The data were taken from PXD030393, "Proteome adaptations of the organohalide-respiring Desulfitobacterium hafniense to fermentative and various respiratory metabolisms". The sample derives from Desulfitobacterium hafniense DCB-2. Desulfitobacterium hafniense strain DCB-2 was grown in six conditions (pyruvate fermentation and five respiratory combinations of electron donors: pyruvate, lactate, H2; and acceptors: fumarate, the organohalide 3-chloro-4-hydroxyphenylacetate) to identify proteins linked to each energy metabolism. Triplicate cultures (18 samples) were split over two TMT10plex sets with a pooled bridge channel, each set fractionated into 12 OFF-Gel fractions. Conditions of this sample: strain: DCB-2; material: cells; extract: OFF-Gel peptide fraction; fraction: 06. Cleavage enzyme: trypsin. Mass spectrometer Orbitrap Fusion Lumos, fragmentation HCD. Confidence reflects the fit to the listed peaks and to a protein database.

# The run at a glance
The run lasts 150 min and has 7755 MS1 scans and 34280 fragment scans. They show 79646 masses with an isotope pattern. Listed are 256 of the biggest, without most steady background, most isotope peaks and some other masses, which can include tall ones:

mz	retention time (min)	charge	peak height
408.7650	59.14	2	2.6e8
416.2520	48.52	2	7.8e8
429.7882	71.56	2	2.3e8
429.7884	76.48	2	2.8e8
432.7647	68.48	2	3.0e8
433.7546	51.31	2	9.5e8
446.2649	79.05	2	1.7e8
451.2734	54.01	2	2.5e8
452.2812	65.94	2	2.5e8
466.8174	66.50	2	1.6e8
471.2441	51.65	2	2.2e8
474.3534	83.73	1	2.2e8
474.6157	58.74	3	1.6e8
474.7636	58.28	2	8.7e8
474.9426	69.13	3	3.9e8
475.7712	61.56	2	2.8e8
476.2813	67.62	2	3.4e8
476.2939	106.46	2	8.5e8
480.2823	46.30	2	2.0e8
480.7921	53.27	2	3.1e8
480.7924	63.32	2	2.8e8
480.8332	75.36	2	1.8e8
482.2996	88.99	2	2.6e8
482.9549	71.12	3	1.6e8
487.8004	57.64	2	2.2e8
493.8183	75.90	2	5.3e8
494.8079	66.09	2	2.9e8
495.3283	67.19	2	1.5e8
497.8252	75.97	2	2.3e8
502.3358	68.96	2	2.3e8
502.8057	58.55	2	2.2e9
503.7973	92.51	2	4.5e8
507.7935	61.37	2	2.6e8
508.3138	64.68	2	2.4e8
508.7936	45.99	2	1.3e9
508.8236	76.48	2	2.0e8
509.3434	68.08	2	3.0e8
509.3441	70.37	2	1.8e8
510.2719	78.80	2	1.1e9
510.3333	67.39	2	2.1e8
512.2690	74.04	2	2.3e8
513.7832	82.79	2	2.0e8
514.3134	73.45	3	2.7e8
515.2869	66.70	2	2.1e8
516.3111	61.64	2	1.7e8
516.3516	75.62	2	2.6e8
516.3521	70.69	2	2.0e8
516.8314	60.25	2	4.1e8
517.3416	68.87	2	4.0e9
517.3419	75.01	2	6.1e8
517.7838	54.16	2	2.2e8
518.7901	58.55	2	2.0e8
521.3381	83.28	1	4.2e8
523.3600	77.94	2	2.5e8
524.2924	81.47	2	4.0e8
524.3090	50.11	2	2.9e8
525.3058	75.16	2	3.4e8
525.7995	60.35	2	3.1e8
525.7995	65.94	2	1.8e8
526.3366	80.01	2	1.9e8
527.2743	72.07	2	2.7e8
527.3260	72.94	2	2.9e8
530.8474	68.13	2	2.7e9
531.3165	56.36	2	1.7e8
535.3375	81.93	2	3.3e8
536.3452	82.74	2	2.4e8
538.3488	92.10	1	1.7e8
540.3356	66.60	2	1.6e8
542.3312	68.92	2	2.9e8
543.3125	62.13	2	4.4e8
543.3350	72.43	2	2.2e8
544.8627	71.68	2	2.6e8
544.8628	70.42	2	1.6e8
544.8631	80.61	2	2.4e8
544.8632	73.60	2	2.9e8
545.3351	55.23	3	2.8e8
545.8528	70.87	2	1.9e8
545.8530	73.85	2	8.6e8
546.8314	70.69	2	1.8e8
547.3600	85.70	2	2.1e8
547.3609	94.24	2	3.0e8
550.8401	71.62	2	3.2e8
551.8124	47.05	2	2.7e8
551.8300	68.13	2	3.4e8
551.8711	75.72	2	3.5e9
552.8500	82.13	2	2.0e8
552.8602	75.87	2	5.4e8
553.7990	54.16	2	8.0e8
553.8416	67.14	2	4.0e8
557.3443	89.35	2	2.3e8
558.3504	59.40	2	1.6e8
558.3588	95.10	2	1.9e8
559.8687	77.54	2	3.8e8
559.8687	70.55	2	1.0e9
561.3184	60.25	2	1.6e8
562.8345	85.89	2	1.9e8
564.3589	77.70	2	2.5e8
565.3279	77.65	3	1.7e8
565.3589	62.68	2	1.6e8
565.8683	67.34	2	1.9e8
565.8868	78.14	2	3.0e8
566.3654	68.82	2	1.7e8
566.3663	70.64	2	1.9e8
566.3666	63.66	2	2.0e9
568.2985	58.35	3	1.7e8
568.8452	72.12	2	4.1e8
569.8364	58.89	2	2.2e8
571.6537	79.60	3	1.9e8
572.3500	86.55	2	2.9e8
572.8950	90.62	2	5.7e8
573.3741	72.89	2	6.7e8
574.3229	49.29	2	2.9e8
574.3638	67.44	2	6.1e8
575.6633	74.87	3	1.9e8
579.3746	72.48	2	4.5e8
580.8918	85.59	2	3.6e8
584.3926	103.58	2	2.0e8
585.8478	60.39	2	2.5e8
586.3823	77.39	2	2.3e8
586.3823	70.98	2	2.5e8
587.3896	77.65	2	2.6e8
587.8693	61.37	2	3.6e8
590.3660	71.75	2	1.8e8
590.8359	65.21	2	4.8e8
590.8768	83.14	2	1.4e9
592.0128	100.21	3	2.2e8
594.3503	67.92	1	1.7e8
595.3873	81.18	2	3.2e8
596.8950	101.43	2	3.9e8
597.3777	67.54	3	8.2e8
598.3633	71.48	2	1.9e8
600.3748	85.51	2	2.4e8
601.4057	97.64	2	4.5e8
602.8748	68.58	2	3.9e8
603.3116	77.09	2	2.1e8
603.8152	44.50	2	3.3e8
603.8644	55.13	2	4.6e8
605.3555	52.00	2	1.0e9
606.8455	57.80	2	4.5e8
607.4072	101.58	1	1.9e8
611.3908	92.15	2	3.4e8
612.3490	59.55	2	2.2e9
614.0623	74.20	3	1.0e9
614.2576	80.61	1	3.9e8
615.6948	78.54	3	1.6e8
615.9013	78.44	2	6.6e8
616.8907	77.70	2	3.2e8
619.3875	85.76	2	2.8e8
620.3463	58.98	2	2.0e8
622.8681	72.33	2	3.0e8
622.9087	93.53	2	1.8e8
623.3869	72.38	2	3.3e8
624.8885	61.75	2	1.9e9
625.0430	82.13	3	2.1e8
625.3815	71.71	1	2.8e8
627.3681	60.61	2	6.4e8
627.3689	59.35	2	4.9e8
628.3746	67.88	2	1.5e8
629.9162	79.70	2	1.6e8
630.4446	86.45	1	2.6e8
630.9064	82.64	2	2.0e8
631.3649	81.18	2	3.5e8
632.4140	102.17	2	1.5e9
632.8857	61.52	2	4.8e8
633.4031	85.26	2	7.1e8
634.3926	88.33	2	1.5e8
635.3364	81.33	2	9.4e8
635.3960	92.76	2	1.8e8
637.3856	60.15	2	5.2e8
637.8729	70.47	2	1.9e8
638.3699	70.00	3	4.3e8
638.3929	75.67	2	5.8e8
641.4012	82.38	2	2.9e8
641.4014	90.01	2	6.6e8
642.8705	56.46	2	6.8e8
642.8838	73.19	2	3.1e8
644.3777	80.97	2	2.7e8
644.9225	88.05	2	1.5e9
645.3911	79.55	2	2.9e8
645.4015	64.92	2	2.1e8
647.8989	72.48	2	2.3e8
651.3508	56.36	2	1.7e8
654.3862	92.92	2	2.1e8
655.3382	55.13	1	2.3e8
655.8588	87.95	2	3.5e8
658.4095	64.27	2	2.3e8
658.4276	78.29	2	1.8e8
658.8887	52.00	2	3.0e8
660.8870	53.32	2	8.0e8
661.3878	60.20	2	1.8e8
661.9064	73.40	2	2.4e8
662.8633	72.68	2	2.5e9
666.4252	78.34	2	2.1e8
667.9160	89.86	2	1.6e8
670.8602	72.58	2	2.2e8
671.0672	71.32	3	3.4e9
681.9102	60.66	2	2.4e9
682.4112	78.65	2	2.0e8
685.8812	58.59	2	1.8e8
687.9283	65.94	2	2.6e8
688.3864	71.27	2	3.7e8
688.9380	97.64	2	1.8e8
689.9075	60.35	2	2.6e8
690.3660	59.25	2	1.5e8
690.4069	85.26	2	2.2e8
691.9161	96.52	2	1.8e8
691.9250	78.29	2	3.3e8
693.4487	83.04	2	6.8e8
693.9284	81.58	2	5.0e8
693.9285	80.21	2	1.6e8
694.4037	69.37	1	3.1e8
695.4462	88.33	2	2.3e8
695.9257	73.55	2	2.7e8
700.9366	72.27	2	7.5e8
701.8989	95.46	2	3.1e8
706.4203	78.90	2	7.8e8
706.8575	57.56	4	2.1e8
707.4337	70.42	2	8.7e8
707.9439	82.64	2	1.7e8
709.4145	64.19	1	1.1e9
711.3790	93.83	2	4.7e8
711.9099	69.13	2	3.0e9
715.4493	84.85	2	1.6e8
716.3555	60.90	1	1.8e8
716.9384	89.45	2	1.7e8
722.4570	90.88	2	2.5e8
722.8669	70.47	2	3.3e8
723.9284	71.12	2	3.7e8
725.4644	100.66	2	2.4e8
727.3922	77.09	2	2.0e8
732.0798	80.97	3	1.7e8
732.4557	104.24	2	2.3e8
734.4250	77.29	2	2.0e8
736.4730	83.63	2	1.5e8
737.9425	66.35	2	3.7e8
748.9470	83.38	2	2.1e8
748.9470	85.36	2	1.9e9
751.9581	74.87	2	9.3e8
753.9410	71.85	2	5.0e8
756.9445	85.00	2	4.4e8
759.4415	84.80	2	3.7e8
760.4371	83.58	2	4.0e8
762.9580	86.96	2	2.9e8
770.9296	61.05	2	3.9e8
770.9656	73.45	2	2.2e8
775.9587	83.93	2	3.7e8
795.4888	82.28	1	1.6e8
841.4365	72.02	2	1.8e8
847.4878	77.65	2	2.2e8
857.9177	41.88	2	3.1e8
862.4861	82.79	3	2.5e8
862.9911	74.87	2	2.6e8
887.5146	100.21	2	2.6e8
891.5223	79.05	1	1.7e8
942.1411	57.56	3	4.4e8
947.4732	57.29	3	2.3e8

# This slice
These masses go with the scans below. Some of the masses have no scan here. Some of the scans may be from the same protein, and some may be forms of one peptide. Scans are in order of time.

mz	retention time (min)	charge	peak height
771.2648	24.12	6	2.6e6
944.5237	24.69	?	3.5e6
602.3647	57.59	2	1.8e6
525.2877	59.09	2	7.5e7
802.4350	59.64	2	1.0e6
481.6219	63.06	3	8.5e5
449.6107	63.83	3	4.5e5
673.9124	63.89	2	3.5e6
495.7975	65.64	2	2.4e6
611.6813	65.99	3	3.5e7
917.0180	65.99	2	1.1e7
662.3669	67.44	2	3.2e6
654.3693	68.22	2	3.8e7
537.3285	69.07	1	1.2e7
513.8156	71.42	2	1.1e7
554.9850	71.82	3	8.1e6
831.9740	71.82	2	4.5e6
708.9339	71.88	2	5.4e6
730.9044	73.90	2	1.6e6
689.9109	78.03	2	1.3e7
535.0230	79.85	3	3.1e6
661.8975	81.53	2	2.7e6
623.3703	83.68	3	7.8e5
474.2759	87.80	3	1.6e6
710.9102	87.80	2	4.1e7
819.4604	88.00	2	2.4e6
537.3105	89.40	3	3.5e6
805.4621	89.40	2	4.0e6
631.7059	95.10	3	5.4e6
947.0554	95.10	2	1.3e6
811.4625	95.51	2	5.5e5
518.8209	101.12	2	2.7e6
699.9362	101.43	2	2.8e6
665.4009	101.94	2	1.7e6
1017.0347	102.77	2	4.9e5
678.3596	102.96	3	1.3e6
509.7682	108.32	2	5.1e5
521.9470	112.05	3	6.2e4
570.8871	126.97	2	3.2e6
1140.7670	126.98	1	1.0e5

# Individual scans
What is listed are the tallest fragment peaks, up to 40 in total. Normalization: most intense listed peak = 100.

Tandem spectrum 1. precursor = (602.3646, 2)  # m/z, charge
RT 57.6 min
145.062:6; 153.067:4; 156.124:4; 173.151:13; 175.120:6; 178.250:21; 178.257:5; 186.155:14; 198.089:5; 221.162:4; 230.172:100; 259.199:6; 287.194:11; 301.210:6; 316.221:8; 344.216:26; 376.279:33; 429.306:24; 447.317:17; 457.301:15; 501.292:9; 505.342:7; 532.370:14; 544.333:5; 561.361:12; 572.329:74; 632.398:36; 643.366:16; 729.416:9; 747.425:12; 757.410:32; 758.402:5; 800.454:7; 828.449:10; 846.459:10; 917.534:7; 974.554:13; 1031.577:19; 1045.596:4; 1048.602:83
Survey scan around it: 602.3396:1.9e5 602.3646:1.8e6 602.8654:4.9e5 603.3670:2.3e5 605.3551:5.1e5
Shortlist:
1) [TMT6plex]-GGIDANAK[TMT6plex], very high
Peaks accounted for:
376.279  y1
447.317  y2
561.361  y3
632.398  y4
747.425  y5
917.534  y7
287.194  b1
344.216  b2
457.301  b3
572.329  b4
643.366  b5
757.410  b6
828.449  b7
544.333  y3-NH3
729.416  y5-H2O
259.199  a1
316.221  a2
429.306  a3
800.454  a7
230.172  intact tag

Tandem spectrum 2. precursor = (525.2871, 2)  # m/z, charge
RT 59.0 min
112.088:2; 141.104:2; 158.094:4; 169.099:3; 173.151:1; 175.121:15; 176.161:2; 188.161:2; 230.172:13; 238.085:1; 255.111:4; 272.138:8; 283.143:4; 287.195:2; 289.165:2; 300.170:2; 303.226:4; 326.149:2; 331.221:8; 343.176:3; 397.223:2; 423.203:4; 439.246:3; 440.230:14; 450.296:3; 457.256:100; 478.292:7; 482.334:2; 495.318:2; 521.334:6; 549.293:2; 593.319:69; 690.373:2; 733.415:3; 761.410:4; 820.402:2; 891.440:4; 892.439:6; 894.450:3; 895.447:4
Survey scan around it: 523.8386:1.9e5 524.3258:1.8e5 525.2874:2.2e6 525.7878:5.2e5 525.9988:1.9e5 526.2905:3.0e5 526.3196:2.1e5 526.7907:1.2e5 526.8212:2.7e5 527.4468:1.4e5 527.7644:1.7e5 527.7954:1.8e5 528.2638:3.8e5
Shortlist:
1) [TMT6plex]-TFDPANR, very high
Peaks accounted for:
175.121  y1
289.165  y2
457.256  y4
331.221  b1
478.292  b2
593.319  b3
690.373  b4
761.410  b5
158.094  y1-NH3
272.138  y2-NH3
343.176  y3-NH3
439.246  y4-H2O
440.230  y4-NH3
303.226  a1
450.296  a2
733.415  a5
141.104  internal-PA-CO
169.099  internal-PA
283.143  internal-PAN
112.088  imm R-NH3
230.172  intact tag

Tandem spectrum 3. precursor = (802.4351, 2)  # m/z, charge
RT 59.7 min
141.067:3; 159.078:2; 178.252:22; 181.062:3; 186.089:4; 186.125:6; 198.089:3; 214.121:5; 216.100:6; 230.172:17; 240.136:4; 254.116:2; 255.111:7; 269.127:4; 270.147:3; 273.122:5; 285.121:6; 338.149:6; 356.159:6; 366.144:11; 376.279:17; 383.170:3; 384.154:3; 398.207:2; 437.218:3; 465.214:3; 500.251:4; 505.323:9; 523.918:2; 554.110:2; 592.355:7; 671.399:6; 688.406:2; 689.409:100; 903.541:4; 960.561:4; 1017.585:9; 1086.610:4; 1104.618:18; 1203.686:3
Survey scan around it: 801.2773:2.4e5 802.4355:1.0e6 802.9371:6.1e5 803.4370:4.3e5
Shortlist:
1) GAGTNVSGGTIPSEK[TMT6plex], very high
Peaks accounted for:
376.279  y1
505.323  y2
592.355  y3
689.409  y4
903.541  y6
960.561  y7
1017.585  y8
1104.618  y9
1203.686  y10
186.089  b3
500.251  b6
671.399  y4-H2O
1086.610  y9-H2O
269.127  b4-H2O
383.170  b5-H2O
384.154  b5-NH3
141.067  internal-GT-H2O
159.078  internal-GT
186.125  internal-NV-CO
198.089  internal-TN-H2O
214.121  internal-NV
216.100  internal-TN
255.111  internal-GTN-H2O
273.122  internal-GTN
230.172  intact tag

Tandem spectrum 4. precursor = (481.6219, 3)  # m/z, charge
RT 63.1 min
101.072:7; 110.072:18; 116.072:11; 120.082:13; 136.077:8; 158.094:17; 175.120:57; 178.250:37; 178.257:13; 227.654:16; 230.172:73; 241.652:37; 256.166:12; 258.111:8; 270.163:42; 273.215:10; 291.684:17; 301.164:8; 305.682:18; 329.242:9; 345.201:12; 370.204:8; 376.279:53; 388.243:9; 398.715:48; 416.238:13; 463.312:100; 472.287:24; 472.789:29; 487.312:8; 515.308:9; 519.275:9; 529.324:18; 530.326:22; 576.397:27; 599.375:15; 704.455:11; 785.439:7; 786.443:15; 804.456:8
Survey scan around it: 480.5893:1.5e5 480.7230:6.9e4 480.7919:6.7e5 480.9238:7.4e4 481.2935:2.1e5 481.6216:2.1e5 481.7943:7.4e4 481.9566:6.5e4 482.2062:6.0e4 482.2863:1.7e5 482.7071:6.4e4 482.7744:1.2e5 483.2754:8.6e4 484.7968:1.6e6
Shortlist:
1) [TMT6plex]-VH[Oxidation]GAEGALSK[TMT6plex], high
Peaks accounted for:
376.279  y1
463.312  y2
576.397  y3
704.455  y5
329.242  b1
241.652  b2(2+)
270.163  b3(2+)
305.682  b4(2+)
370.204  b5(2+)
398.715  b6(2+)
258.111  internal-GAE
110.072  imm H
230.172  intact tag

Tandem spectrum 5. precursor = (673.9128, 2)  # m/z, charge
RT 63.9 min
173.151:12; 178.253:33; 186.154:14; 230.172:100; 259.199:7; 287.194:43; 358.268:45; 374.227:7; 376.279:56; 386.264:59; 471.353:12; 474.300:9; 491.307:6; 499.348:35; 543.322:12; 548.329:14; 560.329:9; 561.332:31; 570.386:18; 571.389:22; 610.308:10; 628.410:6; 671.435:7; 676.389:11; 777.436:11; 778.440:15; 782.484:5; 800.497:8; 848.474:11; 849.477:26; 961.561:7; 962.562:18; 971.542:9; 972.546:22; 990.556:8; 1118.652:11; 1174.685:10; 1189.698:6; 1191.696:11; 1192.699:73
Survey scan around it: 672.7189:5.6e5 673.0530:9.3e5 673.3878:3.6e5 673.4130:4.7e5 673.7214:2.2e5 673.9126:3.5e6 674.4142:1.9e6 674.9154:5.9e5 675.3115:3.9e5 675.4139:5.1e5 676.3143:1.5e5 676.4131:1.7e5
Shortlist:
1) [TMT6plex]-GVIATQGDK[TMT6plex], very high
Peaks accounted for:
376.279  y1
491.307  y2
548.329  y3
676.389  y4
777.436  y5
848.474  y6
961.561  y7
287.194  b1
386.264  b2
499.348  b3
570.386  b4
671.435  b5
971.542  b8
259.199  a1
358.268  a2
471.353  a3
230.172  intact tag

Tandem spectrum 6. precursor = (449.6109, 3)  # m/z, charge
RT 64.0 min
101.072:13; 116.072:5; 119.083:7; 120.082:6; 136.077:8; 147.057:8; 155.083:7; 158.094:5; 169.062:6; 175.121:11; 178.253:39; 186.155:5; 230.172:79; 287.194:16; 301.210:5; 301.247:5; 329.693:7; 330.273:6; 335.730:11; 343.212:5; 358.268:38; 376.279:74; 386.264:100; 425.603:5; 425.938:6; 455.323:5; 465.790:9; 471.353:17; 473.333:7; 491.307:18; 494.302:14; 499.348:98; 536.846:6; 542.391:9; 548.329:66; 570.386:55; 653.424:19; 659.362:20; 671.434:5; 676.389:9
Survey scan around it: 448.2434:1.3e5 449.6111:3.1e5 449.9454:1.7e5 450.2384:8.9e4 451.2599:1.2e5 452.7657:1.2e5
The same neutral mass as scan 5, at another charge and at about the same time. The peaks in common include that scan's b2, b3, b4, b5, y1, y2, y3 and y4.
Shortlist:
1) [TMT6plex]-GVIATQGDK[TMT6plex], very high
Peaks accounted for:
376.279  y1
491.307  y2
548.329  y3
676.389  y4
287.194  b1
386.264  b2
499.348  b3
570.386  b4
671.434  b5
659.362  y4-NH3
329.693  y4-H2O(2+)
653.424  b5-H2O
358.268  a2
471.353  a3
542.391  a4
101.072  imm Q
230.172  intact tag

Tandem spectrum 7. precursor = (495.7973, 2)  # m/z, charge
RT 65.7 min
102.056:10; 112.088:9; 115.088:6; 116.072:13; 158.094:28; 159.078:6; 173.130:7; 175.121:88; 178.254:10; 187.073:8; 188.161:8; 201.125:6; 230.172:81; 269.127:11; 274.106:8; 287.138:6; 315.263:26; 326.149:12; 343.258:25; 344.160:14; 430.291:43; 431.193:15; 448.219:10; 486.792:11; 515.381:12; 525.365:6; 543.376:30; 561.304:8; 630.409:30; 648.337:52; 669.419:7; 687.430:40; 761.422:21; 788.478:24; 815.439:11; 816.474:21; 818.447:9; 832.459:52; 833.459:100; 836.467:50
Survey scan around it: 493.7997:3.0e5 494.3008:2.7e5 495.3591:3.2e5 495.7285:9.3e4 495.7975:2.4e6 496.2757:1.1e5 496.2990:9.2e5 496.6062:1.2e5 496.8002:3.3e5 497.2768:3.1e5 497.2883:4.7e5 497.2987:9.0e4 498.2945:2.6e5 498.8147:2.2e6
Shortlist:
1) [TMT6plex]-ISLSGER, very high
Peaks accounted for:
175.121  y1
448.219  y4
561.304  y5
648.337  y6
343.258  b1
430.291  b2
543.376  b3
630.409  b4
687.430  b5
816.474  b6
158.094  y1-NH3
287.138  y2-NH3
344.160  y3-NH3
431.193  y4-NH3
525.365  b3-H2O
669.419  b5-H2O
315.263  a1
515.381  a3
788.478  a6
486.792  precursor-H2O(2+)
159.078  internal-GE-CO
173.130  internal-SL-CO
187.073  internal-GE
201.125  internal-SL
274.106  internal-SGE
102.056  imm E
112.088  imm R-NH3
230.172  intact tag

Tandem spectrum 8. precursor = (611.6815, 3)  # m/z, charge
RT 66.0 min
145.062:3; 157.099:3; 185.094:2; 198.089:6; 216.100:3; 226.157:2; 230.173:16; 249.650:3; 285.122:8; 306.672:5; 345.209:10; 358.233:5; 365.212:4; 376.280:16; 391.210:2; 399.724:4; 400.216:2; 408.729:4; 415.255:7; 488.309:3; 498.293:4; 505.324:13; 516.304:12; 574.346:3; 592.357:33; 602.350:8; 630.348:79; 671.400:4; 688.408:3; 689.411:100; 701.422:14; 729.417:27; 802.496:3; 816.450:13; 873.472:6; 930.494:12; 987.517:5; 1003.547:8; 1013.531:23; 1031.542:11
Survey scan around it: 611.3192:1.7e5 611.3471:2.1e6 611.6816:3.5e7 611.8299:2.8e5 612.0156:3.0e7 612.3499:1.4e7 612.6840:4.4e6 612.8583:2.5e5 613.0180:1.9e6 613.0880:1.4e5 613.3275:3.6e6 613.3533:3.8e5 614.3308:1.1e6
Against scan 3, this peptide measures about 229.17 Da heavier. Recurring here: that scan's y1, y2, y3 and y4. Moved by the same mass: scan 3's b3 to 415.255, b6 to 729.417.
Shortlist:
1) [TMT6plex]-GAGTNVSGGTIPSEK[TMT6plex], very high
Peaks accounted for:
376.280  y1
505.324  y2
592.357  y3
689.411  y4
345.209  y4(2+)
802.496  y5
602.350  y10(2+)
358.233  b2
415.255  b3
516.304  b4
630.348  b5
729.417  b6
816.450  b7
873.472  b8
930.494  b9
1031.542  b10
574.346  y3-H2O
671.400  y4-H2O
498.293  b4-H2O
1013.531  b10-H2O
488.309  a4
701.422  a6
1003.547  a10
145.062  internal-SG
157.099  internal-PS-CO
185.094  internal-PS
198.089  internal-TN-H2O
216.100  internal-TN
230.173  intact tag

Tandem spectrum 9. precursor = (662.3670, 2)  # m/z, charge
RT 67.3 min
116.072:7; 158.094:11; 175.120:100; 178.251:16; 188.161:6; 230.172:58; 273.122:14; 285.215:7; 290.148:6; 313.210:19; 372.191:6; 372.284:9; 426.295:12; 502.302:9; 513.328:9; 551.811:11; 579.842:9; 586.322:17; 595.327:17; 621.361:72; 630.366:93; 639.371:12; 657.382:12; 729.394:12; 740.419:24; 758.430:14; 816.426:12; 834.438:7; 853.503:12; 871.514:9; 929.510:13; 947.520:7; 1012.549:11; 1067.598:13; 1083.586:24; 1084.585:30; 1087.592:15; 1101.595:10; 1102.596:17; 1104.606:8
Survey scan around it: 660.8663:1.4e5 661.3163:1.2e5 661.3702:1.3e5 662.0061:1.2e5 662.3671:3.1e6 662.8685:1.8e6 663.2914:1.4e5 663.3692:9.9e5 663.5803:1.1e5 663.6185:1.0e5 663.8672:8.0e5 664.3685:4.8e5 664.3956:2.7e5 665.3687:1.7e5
Shortlist:
1) [TMT6plex]-M[Dioxidation]LSQTIVDR, low
Peaks accounted for:
175.120  y1
290.148  y2
502.302  y4
158.094  y1-NH3
273.122  y2-NH3
372.191  y3-NH3
586.322  y5-NH3
230.172  intact tag

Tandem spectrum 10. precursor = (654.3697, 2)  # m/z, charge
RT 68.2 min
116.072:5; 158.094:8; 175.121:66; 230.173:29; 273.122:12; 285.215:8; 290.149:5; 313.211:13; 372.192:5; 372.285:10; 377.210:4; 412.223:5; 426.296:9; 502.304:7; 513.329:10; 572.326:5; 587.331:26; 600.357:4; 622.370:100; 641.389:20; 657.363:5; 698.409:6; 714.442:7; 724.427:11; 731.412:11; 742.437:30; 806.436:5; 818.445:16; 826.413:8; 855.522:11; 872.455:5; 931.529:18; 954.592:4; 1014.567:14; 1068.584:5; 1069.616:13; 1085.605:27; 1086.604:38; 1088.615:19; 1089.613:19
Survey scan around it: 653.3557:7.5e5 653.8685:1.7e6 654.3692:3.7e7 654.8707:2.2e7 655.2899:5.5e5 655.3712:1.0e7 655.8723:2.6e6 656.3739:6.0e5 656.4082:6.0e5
Shortlist:
1) [TMT6plex]-M[Oxidation]LSQTIVDR, very high
Peaks accounted for:
175.121  y1
290.149  y2
502.304  y4
731.412  y6
818.445  y7
931.529  y8
377.210  b1
806.436  b5
158.094  y1-NH3
273.122  y2-NH3
372.192  y3-NH3
426.296  b2-CH4SO
513.329  b3-CH4SO
641.389  b4-CH4SO
742.437  b5-CH4SO
855.522  b6-CH4SO
954.592  b7-CH4SO
1069.616  b8-CH4SO
622.370  precursor-CH4SO(2+)
230.173  intact tag

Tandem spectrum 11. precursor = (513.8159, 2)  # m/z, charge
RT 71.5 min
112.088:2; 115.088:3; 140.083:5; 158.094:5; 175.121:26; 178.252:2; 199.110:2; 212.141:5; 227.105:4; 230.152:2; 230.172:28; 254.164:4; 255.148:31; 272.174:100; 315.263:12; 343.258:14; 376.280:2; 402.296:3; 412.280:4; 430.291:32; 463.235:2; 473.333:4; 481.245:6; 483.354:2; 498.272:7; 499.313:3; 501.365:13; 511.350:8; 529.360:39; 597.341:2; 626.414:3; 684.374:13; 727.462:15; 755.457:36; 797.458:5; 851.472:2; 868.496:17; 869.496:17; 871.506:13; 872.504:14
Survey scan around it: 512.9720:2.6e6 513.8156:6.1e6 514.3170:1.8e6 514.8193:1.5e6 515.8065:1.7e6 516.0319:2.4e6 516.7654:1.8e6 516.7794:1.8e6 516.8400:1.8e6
Shortlist:
1) [TMT6plex]-ISVPEPR, very high
Peaks accounted for:
175.121  y1
272.174  y2
498.272  y4
597.341  y5
684.374  y6
343.258  b1
430.291  b2
529.360  b3
626.414  b4
755.457  b5
158.094  y1-NH3
254.164  y2-H2O
255.148  y2-NH3
481.245  y4-NH3
412.280  b2-H2O
511.350  b3-H2O
315.263  a1
402.296  a2
501.365  a3
727.462  a5
199.110  internal-PE-CO
227.105  internal-PE
112.088  imm R-NH3
230.172  intact tag

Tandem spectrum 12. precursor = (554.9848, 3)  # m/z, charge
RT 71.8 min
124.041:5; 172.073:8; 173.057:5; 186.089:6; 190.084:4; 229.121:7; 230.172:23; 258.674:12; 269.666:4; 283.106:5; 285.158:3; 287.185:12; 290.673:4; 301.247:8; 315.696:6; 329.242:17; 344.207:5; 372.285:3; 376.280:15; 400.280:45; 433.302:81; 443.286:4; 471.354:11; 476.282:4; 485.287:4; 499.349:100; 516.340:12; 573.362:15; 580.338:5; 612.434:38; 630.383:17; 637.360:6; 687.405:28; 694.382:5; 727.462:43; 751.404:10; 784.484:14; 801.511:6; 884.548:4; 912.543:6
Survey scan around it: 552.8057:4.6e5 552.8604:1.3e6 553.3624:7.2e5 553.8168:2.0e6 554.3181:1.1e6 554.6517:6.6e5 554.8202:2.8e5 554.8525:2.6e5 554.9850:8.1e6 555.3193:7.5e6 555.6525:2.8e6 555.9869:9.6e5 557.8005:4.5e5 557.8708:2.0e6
Shortlist:
1) [TMT6plex]-VAVIDGQGGGM[Oxidation]GK[TMT6plex], very high
Peaks accounted for:
376.280  y1
433.302  y2
580.338  y3
290.673  y3(2+)
637.360  y4
694.382  y5
751.404  y6
329.242  b1
400.280  b2
499.349  b3
612.434  b4
727.462  b5
784.484  b6
912.543  b7
516.340  y3-CH4SO
258.674  y3-CH4SO(2+)
573.362  y4-CH4SO
630.383  y5-CH4SO
687.405  y6-CH4SO
301.247  a1
372.285  a2
471.354  a3
884.548  a7
172.073  internal-GGG
173.057  internal-DG
186.089  internal-GQ
229.121  internal-ID
230.172  intact tag

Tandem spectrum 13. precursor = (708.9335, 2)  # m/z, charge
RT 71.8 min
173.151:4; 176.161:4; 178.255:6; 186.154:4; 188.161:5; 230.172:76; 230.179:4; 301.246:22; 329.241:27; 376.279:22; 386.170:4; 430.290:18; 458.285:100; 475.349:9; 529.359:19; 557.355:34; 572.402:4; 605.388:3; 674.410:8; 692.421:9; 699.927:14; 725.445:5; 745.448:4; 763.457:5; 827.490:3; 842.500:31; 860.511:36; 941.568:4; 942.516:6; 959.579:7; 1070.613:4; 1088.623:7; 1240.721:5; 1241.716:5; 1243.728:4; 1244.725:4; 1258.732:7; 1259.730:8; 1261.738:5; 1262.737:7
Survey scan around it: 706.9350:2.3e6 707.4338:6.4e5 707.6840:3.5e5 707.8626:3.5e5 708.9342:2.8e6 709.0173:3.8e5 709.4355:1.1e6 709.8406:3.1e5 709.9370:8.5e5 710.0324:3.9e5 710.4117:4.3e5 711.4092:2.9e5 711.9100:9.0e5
Shortlist: unknown

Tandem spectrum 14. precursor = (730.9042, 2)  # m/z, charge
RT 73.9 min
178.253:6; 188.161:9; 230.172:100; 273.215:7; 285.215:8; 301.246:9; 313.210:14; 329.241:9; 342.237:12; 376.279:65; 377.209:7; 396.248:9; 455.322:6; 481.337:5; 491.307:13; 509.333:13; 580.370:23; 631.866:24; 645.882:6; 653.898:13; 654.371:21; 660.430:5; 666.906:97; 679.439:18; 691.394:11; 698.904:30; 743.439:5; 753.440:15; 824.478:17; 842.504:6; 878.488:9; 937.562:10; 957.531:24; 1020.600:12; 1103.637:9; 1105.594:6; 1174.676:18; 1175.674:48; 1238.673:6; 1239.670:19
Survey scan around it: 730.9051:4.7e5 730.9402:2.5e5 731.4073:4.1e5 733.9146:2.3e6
Shortlist:
1) [TMT6plex]-M[Oxidation]M[Oxidation]LAVYDK[TMT6plex], very high
Peaks accounted for:
376.279  y1
491.307  y2
654.371  y3
753.440  y4
824.478  y5
937.562  y6
377.209  b1
1020.600  y7-CH4SO
743.439  b5-CH4SO
698.904  precursor-CH4SO(2+)
230.172  intact tag

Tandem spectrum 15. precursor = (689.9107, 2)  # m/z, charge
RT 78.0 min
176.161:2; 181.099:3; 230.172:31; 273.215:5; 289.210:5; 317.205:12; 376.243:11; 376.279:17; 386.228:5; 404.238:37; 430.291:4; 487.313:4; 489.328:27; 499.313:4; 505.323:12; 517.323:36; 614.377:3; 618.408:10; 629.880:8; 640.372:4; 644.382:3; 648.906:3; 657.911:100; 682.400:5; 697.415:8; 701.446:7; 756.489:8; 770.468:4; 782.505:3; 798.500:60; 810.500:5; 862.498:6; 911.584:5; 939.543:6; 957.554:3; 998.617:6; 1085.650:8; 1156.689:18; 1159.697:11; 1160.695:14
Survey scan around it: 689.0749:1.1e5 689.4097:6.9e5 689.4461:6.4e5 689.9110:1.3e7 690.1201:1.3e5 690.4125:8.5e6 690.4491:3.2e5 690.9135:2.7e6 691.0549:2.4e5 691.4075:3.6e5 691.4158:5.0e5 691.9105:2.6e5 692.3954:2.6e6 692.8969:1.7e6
Shortlist:
1) [TMT6plex]-SSLPM[Oxidation]IEK[TMT6plex], very high
Peaks accounted for:
376.279  y1
505.323  y2
618.408  y3
862.498  y5
317.205  b1
404.238  b2
517.323  b3
614.377  b4
487.313  y2-H2O
701.446  y4-CH4SO
798.500  y5-CH4SO
911.584  y6-CH4SO
998.617  y7-CH4SO
386.228  b2-H2O
499.313  b3-H2O
697.415  b5-CH4SO
810.500  b6-CH4SO
939.543  b7-CH4SO
289.210  a1
376.243  a2
489.328  a3
657.911  precursor-CH4SO(2+)
230.172  intact tag

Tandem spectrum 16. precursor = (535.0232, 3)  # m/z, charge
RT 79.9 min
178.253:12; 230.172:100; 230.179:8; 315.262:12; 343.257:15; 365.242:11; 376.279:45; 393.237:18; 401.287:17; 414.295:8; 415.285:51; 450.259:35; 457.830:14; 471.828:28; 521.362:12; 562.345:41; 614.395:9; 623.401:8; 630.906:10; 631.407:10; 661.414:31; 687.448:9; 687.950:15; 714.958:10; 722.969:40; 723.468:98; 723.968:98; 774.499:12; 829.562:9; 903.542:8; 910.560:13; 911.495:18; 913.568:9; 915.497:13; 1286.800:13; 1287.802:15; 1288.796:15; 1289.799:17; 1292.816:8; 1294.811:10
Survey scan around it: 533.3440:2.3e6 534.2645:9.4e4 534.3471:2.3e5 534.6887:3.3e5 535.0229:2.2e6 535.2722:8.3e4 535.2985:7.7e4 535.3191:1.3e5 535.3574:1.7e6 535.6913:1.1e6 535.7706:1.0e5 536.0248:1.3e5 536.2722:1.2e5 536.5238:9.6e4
Shortlist:
1) [TMT6plex]-LK[TMT6plex]EIVGEK[TMT6plex], very high
Peaks accounted for:
376.279  y1
562.345  y3
661.414  y4
774.499  y5
903.542  y6
630.906  y7(2+)
343.257  b1
829.562  b3
415.285  b3(2+)
471.828  b4(2+)
521.362  b5(2+)
614.395  b7(2+)
315.262  a1
230.172  intact tag
631.407  y7(2+) 13C

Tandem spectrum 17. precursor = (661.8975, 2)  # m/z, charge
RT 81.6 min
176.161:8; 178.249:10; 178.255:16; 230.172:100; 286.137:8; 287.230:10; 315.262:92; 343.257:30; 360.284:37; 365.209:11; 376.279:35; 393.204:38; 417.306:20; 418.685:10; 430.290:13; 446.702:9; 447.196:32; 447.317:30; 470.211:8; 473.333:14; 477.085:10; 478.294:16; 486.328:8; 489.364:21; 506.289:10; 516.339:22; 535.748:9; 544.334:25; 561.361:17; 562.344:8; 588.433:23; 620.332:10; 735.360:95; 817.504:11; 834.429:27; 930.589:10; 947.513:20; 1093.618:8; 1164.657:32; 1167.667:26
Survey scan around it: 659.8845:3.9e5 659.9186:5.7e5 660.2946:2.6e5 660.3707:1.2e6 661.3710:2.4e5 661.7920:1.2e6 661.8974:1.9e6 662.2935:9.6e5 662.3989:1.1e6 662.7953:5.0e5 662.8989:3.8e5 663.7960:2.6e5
Shortlist:
1) [TMT6plex]-M[Dioxidation]INDVLK[TMT6plex], high
Peaks accounted for:
376.279  y1
489.364  y2
588.433  y3
817.504  y5
930.589  y6
393.204  b1
506.289  b2
620.332  b3
735.360  b4
834.429  b5
947.513  b6
365.209  a1
478.294  a2
230.172  intact tag

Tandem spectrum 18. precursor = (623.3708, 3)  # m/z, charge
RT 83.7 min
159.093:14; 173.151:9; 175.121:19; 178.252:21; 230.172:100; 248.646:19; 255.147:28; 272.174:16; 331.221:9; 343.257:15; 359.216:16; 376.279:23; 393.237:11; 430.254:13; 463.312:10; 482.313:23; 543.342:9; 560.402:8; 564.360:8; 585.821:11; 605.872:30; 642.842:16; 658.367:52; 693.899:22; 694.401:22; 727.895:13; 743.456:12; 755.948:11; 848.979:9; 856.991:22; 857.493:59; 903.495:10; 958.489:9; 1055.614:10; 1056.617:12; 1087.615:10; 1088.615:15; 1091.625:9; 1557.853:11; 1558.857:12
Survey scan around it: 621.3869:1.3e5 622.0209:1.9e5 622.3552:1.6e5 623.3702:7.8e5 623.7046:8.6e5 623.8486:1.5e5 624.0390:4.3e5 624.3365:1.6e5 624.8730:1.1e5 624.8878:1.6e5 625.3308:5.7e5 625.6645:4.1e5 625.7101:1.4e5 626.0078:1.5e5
Shortlist:
1) [TMT6plex]-EALDWNAK[TMT6plex]PIPR, very high
Peaks accounted for:
175.121  y1
272.174  y2
482.313  y4
605.872  y8(2+)
359.216  b1
430.254  b2
543.342  b3
658.367  b4
958.489  b6
693.899  b8(2+)
255.147  y2-NH3
331.221  a1
159.093  imm W
230.172  intact tag
694.401  b8(2+) 13C

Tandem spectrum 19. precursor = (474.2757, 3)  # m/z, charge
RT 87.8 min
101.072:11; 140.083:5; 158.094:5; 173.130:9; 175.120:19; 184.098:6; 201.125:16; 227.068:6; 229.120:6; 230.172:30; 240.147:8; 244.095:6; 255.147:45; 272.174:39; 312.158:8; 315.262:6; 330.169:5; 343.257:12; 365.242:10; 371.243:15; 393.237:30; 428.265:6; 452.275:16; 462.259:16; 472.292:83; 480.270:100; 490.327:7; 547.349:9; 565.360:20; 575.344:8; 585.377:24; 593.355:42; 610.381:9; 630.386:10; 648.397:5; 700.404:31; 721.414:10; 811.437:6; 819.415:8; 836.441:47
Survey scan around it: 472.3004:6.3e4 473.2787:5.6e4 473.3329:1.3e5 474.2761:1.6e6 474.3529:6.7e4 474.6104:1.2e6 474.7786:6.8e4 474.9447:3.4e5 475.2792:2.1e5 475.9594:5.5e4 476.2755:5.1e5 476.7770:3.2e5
Shortlist:
1) [TMT6plex]-YSIQDITVPR, very high
Peaks accounted for:
175.120  y1
272.174  y2
371.243  y3
472.292  y4
585.377  y5
700.404  y6
393.237  b1
480.270  b2
593.355  b3
721.414  b4
836.441  b5
158.094  y1-NH3
255.147  y2-NH3
811.437  y7-NH3
462.259  b2-H2O
575.344  b3-H2O
819.415  b5-NH3
365.242  a1
452.275  a2
565.360  a3
173.130  internal-SI-CO
201.125  internal-SI
229.120  internal-DI
244.095  internal-QD
312.158  internal-DIT-H2O
330.169  internal-DIT
101.072  imm Q
230.172  intact tag

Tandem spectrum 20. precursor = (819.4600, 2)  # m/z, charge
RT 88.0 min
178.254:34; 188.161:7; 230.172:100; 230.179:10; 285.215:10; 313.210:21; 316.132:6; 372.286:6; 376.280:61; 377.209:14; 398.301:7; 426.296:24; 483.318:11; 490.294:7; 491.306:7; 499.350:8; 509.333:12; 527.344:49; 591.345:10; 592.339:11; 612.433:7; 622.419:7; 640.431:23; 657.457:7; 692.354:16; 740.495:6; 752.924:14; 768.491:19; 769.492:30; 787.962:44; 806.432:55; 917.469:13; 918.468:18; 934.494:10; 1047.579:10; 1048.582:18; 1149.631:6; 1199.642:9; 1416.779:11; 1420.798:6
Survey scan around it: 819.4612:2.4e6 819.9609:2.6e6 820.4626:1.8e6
Shortlist:
1) [TMT6plex]-M[Oxidation]LTIQPW[Dioxidation]DK[TMT6plex], high
Peaks accounted for:
376.280  y1
491.306  y2
806.432  y4
934.494  y5
1047.579  y6
377.209  b1
490.294  b2
591.345  b3
692.354  y3-NH3
917.469  y5-NH3
426.296  b2-CH4SO
527.344  b3-CH4SO
640.431  b4-CH4SO
768.491  b5-CH4SO
230.172  intact tag

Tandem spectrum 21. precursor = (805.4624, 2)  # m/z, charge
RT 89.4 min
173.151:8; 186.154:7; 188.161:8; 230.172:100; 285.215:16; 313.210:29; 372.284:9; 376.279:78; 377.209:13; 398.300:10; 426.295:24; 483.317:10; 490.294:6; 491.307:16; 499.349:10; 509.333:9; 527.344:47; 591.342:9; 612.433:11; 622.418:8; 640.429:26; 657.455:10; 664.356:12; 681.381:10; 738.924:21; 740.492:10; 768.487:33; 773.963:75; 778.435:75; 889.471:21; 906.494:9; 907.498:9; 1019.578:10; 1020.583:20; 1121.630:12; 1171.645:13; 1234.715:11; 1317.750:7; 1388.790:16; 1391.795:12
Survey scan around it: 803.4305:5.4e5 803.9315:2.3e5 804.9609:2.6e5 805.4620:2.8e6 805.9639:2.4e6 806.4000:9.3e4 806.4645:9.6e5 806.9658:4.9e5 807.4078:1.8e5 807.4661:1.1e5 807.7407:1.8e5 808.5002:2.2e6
Against scan 20, the neutral mass is about 28.00 Da lighter. Shared peaks include that scan's b1, b2, b3, y1 and y2. Moved by the same mass: that scan's y4 to 778.435, y5 to 906.494, y6 to 1019.578.
Shortlist:
1) [TMT6plex]-M[Oxidation]LTIQPW[Trp->Kynurenin]DK[TMT6plex], high
Peaks accounted for:
376.279  y1
491.307  y2
681.381  y3
778.435  y4
906.494  y5
1019.578  y6
377.209  b1
490.294  b2
591.342  b3
664.356  y3-NH3
889.471  y5-NH3
426.295  b2-CH4SO
527.344  b3-CH4SO
640.429  b4-CH4SO
768.487  b5-CH4SO
230.172  intact tag
907.498  y5 13C

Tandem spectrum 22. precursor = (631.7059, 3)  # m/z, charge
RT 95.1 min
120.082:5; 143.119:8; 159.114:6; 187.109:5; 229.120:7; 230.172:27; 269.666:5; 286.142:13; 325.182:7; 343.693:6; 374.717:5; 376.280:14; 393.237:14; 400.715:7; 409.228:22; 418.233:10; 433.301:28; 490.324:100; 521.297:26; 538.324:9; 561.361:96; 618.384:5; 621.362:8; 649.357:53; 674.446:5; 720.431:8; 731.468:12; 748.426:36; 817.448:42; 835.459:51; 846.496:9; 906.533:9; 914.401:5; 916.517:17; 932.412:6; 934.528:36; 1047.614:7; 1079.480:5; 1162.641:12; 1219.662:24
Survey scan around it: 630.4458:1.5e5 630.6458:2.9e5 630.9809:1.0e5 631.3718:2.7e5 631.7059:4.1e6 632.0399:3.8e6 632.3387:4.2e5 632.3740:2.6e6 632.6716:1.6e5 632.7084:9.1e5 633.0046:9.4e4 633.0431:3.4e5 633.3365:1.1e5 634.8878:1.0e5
Shortlist:
1) [TMT6plex]-YQQVSVLDGIAGGK[TMT6plex], very high
Peaks accounted for:
376.280  y1
433.301  y2
490.324  y3
561.361  y4
674.446  y5
731.468  y6
846.496  y7
393.237  b1
521.297  b2
649.357  b3
748.426  b4
835.459  b5
934.528  b6
1047.614  b7
1162.641  b8
1219.662  b9
817.448  b5-H2O
916.517  b6-H2O
621.362  a3
720.431  a4
906.533  a6
159.114  internal-VS-CO
187.109  internal-VS
229.120  internal-LD
286.142  internal-LDG
230.172  intact tag

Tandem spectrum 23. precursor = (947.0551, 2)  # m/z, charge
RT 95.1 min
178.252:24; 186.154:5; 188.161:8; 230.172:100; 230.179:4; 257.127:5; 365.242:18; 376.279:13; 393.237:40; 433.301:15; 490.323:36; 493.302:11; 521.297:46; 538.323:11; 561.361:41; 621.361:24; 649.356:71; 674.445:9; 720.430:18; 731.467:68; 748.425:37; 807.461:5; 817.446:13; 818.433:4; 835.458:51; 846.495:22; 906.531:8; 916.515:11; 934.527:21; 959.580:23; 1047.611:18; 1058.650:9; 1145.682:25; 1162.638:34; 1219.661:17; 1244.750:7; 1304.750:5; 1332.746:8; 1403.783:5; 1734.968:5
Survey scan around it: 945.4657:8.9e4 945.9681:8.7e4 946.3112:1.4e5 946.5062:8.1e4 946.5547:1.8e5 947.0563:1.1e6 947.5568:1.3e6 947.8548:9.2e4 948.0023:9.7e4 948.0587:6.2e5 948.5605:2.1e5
The same neutral mass as scan 22, in a different charge state and at about the same time. Shared peaks include that scan's b9, y1, y2, y3, y4, y5, y6 and y7.
Shortlist:
1) [TMT6plex]-YQQVSVLDGIAGGK[TMT6plex], very high
Peaks accounted for:
376.279  y1
433.301  y2
490.323  y3
561.361  y4
674.445  y5
731.467  y6
846.495  y7
959.580  y8
1058.650  y9
1145.682  y10
1244.750  y11
393.237  b1
521.297  b2
649.356  b3
748.425  b4
835.458  b5
934.527  b6
1047.611  b7
1162.638  b8
1219.661  b9
1332.746  b10
1403.783  b11
817.446  b5-H2O
818.433  b5-NH3
916.515  b6-H2O
365.242  a1
493.302  a2
621.361  a3
720.430  a4
807.461  a5
906.531  a6
1304.750  a10
257.127  internal-QQ
230.172  intact tag

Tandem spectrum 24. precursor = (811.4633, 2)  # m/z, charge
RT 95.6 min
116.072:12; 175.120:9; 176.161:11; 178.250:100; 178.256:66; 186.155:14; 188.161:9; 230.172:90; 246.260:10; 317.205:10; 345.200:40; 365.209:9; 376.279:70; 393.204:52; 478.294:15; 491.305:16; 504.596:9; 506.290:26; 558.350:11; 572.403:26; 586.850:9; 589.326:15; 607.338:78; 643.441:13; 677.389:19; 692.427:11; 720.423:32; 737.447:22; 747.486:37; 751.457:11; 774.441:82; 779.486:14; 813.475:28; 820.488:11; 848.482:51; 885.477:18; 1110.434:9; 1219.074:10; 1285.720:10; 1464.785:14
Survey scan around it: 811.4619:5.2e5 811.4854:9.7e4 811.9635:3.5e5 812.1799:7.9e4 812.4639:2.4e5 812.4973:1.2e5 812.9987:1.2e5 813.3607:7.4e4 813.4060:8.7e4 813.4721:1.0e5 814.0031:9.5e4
Shortlist:
1) [TMT6plex]-M[Dioxidation]LTIQPWDK[TMT6plex], high
Peaks accounted for:
376.279  y1
491.305  y2
677.389  y3
774.441  y4
393.204  b1
506.290  b2
607.338  b3
720.423  b4
848.482  b5
885.477  y5-NH3
589.326  b3-H2O
365.209  a1
478.294  a2
692.427  a4
820.488  a5
230.172  intact tag

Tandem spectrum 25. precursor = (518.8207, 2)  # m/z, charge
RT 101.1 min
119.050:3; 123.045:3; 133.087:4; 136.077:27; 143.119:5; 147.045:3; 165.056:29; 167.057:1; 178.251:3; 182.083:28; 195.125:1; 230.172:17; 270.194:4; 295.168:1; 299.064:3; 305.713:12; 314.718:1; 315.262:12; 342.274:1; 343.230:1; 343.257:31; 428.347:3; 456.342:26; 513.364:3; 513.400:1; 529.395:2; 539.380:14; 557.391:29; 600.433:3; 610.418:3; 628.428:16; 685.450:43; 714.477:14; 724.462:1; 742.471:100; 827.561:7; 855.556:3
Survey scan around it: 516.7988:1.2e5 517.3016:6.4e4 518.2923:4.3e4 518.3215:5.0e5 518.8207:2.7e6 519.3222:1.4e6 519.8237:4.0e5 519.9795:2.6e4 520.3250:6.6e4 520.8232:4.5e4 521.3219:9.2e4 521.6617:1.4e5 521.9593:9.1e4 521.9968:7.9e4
Shortlist:
1) [TMT6plex]-IITAGGIY, very high
Peaks accounted for:
182.083  y1
295.168  y2
343.257  b1
456.342  b2
557.391  b3
628.428  b4
685.450  b5
742.471  b6
855.556  b7
539.380  b3-H2O
610.418  b4-H2O
724.462  b6-H2O
315.262  a1
428.347  a2
529.395  a3
600.433  a4
714.477  a6
827.561  a7
136.077  imm Y
230.172  intact tag

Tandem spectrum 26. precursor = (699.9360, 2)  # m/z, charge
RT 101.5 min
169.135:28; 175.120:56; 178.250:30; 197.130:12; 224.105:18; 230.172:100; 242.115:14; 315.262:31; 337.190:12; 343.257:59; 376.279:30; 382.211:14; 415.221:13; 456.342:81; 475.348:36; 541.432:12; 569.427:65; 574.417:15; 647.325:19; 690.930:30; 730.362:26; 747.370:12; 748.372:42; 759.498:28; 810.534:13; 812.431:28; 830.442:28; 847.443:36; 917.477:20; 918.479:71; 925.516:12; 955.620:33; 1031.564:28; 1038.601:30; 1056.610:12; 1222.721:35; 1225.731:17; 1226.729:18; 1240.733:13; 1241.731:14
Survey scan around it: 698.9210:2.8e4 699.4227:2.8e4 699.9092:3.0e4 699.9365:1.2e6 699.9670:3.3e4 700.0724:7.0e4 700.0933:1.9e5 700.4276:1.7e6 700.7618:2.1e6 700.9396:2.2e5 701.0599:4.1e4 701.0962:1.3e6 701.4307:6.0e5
Shortlist:
1) [TMT6plex]-LLIP[Oxidation]QLTAER, moderate
Peaks accounted for:
175.120  y1
830.442  y7
1056.610  y9
343.257  b1
456.342  b2
569.427  b3
810.534  b5
812.431  y7-H2O
925.516  y8-H2O
1038.601  y9-H2O
315.262  a1
541.432  a3
690.930  precursor-H2O(2+)
415.221  internal-LTAE
230.172  intact tag

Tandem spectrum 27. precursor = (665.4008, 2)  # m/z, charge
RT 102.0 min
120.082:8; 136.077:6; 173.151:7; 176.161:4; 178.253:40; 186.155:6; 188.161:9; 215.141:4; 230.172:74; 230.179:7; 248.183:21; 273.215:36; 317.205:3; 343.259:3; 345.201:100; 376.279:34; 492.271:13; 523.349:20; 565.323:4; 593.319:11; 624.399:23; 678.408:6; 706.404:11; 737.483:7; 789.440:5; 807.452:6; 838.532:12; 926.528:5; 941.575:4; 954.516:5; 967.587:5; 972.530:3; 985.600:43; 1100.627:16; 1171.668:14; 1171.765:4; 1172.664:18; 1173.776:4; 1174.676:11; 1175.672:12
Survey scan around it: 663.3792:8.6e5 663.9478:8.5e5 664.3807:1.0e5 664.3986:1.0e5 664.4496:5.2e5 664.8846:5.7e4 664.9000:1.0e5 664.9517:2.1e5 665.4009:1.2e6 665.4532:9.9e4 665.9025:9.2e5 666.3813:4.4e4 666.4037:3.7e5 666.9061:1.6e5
Shortlist:
1) [TMT6plex]-N[Deamidated]FTLTFK[TMT6plex], very high
Peaks accounted for:
376.279  y1
523.349  y2
624.399  y3
737.483  y4
838.532  y5
985.600  y6
345.201  b1
492.271  b2
593.319  b3
706.404  b4
807.452  b5
954.516  b6
967.587  y6-H2O
789.440  b5-H2O
317.205  a1
565.323  a3
678.408  a4
926.528  a6
215.141  internal-TL
120.082  imm F
230.172  intact tag

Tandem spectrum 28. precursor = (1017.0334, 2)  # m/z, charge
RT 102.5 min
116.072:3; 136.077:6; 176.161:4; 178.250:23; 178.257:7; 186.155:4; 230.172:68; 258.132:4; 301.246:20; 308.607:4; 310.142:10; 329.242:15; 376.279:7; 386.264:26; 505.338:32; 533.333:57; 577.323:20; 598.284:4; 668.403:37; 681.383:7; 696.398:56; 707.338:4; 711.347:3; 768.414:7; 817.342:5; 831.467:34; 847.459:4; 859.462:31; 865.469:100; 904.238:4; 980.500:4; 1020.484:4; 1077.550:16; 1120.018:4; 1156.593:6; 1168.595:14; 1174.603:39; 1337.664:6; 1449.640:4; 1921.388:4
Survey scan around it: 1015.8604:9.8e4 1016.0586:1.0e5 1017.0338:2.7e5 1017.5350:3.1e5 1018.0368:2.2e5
Shortlist:
1) [TMT6plex]-VGFYYPPDPSSW[Dioxidation]K[TMT6plex], high
Peaks accounted for:
376.279  y1
681.383  y3
768.414  y4
865.469  y5
980.500  y6
1077.550  y7
1174.603  y8
1337.664  y9
329.242  b1
386.264  b2
533.333  b3
696.398  b4
859.462  b5
1168.595  b8
577.323  y2-NH3
847.459  y5-H2O
1156.593  y8-H2O
301.246  a1
505.338  a3
668.403  a4
831.467  a5
310.142  internal-PPD
136.077  imm Y
230.172  intact tag

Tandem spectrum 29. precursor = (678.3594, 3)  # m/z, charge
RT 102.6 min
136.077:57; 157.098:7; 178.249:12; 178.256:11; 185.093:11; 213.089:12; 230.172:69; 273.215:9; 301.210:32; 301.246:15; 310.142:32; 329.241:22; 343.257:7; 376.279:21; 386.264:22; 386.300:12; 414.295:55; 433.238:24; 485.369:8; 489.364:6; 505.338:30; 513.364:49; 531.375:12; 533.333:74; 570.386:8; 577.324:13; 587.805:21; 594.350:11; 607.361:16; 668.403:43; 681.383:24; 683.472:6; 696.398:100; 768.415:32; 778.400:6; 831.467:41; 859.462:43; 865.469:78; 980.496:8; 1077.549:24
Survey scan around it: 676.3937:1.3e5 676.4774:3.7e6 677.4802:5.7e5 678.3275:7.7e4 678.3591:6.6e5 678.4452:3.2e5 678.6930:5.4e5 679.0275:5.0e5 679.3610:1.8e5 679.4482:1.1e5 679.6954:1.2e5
The same neutral mass as scan 28, at another charge and at about the same time. Recurring here: scan 28's b4, b5, y1, y3, y4, y5, y6 and y7.
Shortlist:
1) [TMT6plex]-VGFYYPPDPSSW[Dioxidation]K[TMT6plex], high
Peaks accounted for:
376.279  y1
594.350  y2
681.383  y3
768.415  y4
865.469  y5
433.238  y5(2+)
980.496  y6
1077.549  y7
587.805  y8(2+)
329.241  b1
386.264  b2
533.333  b3
696.398  b4
859.462  b5
577.324  y2-NH3
301.246  a1
505.338  a3
668.403  a4
831.467  a5
157.098  internal-PS-CO
185.093  internal-PS
213.089  internal-PD
310.142  internal-PPD
136.077  imm Y
230.172  intact tag

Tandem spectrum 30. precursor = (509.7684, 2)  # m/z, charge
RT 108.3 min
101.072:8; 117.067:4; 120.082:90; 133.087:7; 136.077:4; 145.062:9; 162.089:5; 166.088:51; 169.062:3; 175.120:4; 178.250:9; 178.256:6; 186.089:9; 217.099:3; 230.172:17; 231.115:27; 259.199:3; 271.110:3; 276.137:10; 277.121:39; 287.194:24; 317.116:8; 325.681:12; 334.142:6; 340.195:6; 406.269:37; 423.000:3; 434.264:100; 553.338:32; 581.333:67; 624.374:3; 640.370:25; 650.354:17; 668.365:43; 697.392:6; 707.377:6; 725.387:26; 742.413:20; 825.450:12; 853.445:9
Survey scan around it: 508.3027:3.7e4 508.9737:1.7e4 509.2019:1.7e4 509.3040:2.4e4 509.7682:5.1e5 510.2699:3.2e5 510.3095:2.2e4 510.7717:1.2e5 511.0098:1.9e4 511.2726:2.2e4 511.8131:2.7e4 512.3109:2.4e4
Shortlist:
1) [TMT6plex]-GFFSGQF, very high
Peaks accounted for:
166.088  y1
287.194  b1
434.264  b2
581.333  b3
668.365  b4
725.387  b5
853.445  b6
276.137  y2-H2O
277.121  y2-NH3
334.142  y3-NH3
650.354  b4-H2O
707.377  b5-H2O
259.199  a1
406.269  a2
553.338  a3
640.370  a4
697.392  a5
825.450  a6
117.067  internal-SG-CO
145.062  internal-SG
186.089  internal-GQ
101.072  imm Q
120.082  imm F
230.172  intact tag

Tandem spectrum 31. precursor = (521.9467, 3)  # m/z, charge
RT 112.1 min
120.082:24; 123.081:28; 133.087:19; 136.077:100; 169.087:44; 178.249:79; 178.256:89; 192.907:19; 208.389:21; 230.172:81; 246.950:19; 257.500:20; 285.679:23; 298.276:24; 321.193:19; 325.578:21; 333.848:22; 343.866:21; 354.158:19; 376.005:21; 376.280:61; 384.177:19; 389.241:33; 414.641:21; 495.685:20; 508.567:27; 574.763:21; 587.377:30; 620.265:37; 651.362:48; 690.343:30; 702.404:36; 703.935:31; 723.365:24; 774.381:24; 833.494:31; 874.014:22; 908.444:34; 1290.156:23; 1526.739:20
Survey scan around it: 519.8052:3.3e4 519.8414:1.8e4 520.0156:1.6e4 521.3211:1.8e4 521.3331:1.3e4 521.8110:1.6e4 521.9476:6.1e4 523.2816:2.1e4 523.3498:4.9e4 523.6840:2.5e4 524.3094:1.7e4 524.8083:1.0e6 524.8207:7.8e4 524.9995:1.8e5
Shortlist: not identified

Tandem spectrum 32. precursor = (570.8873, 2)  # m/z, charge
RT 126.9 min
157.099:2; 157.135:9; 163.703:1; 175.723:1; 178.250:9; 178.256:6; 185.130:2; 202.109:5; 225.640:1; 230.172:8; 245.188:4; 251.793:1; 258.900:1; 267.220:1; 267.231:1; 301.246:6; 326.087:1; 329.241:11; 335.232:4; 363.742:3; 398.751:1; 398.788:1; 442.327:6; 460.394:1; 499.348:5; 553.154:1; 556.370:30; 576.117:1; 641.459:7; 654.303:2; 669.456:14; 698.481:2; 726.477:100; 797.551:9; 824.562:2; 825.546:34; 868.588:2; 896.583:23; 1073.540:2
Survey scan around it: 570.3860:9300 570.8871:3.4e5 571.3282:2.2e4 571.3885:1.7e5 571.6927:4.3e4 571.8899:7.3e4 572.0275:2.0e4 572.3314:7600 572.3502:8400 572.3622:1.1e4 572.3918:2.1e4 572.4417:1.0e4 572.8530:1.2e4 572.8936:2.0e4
Shortlist:
1) [TMT6plex]-VLGGLGVAIL, very high
Peaks accounted for:
245.188  y2
329.241  b1
442.327  b2
499.348  b3
556.370  b4
669.456  b5
726.477  b6
825.546  b7
896.583  b8
301.246  a1
641.459  a5
698.481  a6
797.551  a7
868.588  a8
157.099  internal-GV
157.135  internal-AI-CO
185.130  internal-AI
230.172  intact tag

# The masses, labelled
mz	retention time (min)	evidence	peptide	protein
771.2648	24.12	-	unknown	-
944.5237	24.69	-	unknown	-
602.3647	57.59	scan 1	[TMT6plex]-GGIDANAK[TMT6plex]	Fumarate reductase/succinate dehydrogenase flavoprotein domain protein (B8FUF1)
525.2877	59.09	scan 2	[TMT6plex]-TFDPANR	D-lactate dehydrogenase (Cytochrome) (B8FVI5)
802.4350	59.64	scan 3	GAGTNVSGGTIPSEK[TMT6plex]	D-lactate dehydrogenase (Cytochrome) (B8FVI5)
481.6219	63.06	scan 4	[TMT6plex]-VH[Oxidation]GAEGALSK[TMT6plex]	D-lactate dehydrogenase (Cytochrome) (B8FVI5)
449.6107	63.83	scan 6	[TMT6plex]-GVIATQGDK[TMT6plex]	Fumarate reductase/succinate dehydrogenase flavoprotein domain protein (B8FUF1)
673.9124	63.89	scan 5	[TMT6plex]-GVIATQGDK[TMT6plex]	Fumarate reductase/succinate dehydrogenase flavoprotein domain protein (B8FUF1)
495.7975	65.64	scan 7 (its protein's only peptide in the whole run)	[TMT6plex]-ISLSGER	NAD-dependent epimerase/dehydratase (B8FTU9) (rests on one peptide)
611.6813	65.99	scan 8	[TMT6plex]-GAGTNVSGGTIPSEK[TMT6plex]	D-lactate dehydrogenase (Cytochrome) (B8FVI5)
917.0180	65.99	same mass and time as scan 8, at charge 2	[TMT6plex]-GAGTNVSGGTIPSEK[TMT6plex]	D-lactate dehydrogenase (Cytochrome) (B8FVI5)
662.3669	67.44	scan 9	[TMT6plex]-M[Dioxidation]LSQTIVDR (only a guess)	D-lactate dehydrogenase (Cytochrome) (B8FVI5), if the peptide is right
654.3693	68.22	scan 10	[TMT6plex]-M[Oxidation]LSQTIVDR	D-lactate dehydrogenase (Cytochrome) (B8FVI5)
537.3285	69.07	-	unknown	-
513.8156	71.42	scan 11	[TMT6plex]-ISVPEPR	frr
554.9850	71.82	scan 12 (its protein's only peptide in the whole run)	[TMT6plex]-VAVIDGQGGGM[Oxidation]GK[TMT6plex]	DUF3842 family protein (B8FQW2) (rests on one peptide)
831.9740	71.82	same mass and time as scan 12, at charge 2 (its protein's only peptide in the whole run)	[TMT6plex]-VAVIDGQGGGM[Oxidation]GK[TMT6plex]	DUF3842 family protein (B8FQW2) (rests on one peptide)
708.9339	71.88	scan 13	unknown	-
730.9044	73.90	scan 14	[TMT6plex]-M[Oxidation]M[Oxidation]LAVYDK[TMT6plex]	a variant or close relative of D-lactate dehydrogenase (Cytochrome) (B8FVI5)
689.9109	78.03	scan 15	[TMT6plex]-SSLPM[Oxidation]IEK[TMT6plex]	frr
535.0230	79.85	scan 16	[TMT6plex]-LK[TMT6plex]EIVGEK[TMT6plex]	D-lactate dehydrogenase (Cytochrome) (B8FVI5)
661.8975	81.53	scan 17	[TMT6plex]-M[Dioxidation]INDVLK[TMT6plex]	frr
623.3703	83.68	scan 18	[TMT6plex]-EALDWNAK[TMT6plex]PIPR	Fumarate reductase/succinate dehydrogenase flavoprotein domain protein (B8FUF1)
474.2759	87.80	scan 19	[TMT6plex]-YSIQDITVPR	D-lactate dehydrogenase (Cytochrome) (B8FVI5)
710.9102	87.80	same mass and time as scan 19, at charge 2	[TMT6plex]-YSIQDITVPR	D-lactate dehydrogenase (Cytochrome) (B8FVI5)
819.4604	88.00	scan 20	[TMT6plex]-M[Oxidation]LTIQPW[Dioxidation]DK[TMT6plex]	frr
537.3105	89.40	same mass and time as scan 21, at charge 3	[TMT6plex]-M[Oxidation]LTIQPW[Trp->Kynurenin]DK[TMT6plex]	frr
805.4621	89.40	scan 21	[TMT6plex]-M[Oxidation]LTIQPW[Trp->Kynurenin]DK[TMT6plex]	frr
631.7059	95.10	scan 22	[TMT6plex]-YQQVSVLDGIAGGK[TMT6plex]	YdjI (B8G040)
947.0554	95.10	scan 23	[TMT6plex]-YQQVSVLDGIAGGK[TMT6plex]	YdjI (B8G040)
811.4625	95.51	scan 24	[TMT6plex]-M[Dioxidation]LTIQPWDK[TMT6plex]	frr
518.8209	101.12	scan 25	[TMT6plex]-IITAGGIY	Preprotein translocase, YajC subunit (B8FQV1)
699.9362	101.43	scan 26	[TMT6plex]-LLIP[Oxidation]QLTAER (uncertain)	frr, if the peptide is right
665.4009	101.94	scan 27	[TMT6plex]-N[Deamidated]FTLTFK[TMT6plex]	Peptidase M29 aminopeptidase II (B8FYK2)
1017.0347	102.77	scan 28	[TMT6plex]-VGFYYPPDPSSW[Dioxidation]K[TMT6plex]	D-lactate dehydrogenase (Cytochrome) (B8FVI5)
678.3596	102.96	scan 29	[TMT6plex]-VGFYYPPDPSSW[Dioxidation]K[TMT6plex]	D-lactate dehydrogenase (Cytochrome) (B8FVI5)
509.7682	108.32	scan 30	[TMT6plex]-GFFSGQF	YdjI (B8G040)
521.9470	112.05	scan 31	unknown	-
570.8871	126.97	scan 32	[TMT6plex]-VLGGLGVAIL	rpsH
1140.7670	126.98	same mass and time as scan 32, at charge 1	[TMT6plex]-VLGGLGVAIL	rpsH

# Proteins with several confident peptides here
- Scans 1, 5, 6 and 18: 3 peptides of Fumarate reductase/succinate dehydrogenase flavoprotein domain protein (Dhaf_2538, B8FUF1). These scans cover residues 264-272, 534-541 and 543-554 of its 596 residues.
- Scans 2, 3, 4, 8, 10, 14, 16, 19, 28 and 29: 8 peptides of D-lactate dehydrogenase (Cytochrome) (Dhaf_4382, B8FVI5) or of its close relatives. Scan 9 may belong here too.
- Scans 11, 15, 17, 20, 21 and 24: 4 peptides of Ribosome-recycling factor (frr, B8FRG2). These scans cover residues 1-7 and 57-80 of its 185 residues. Scan 26 may belong here too.
- Scans 22, 23 and 30: 2 peptides of YdjI (Dhaf_3078, B8G040). These scans cover residues 2-8 and 239-252 of its 330 residues.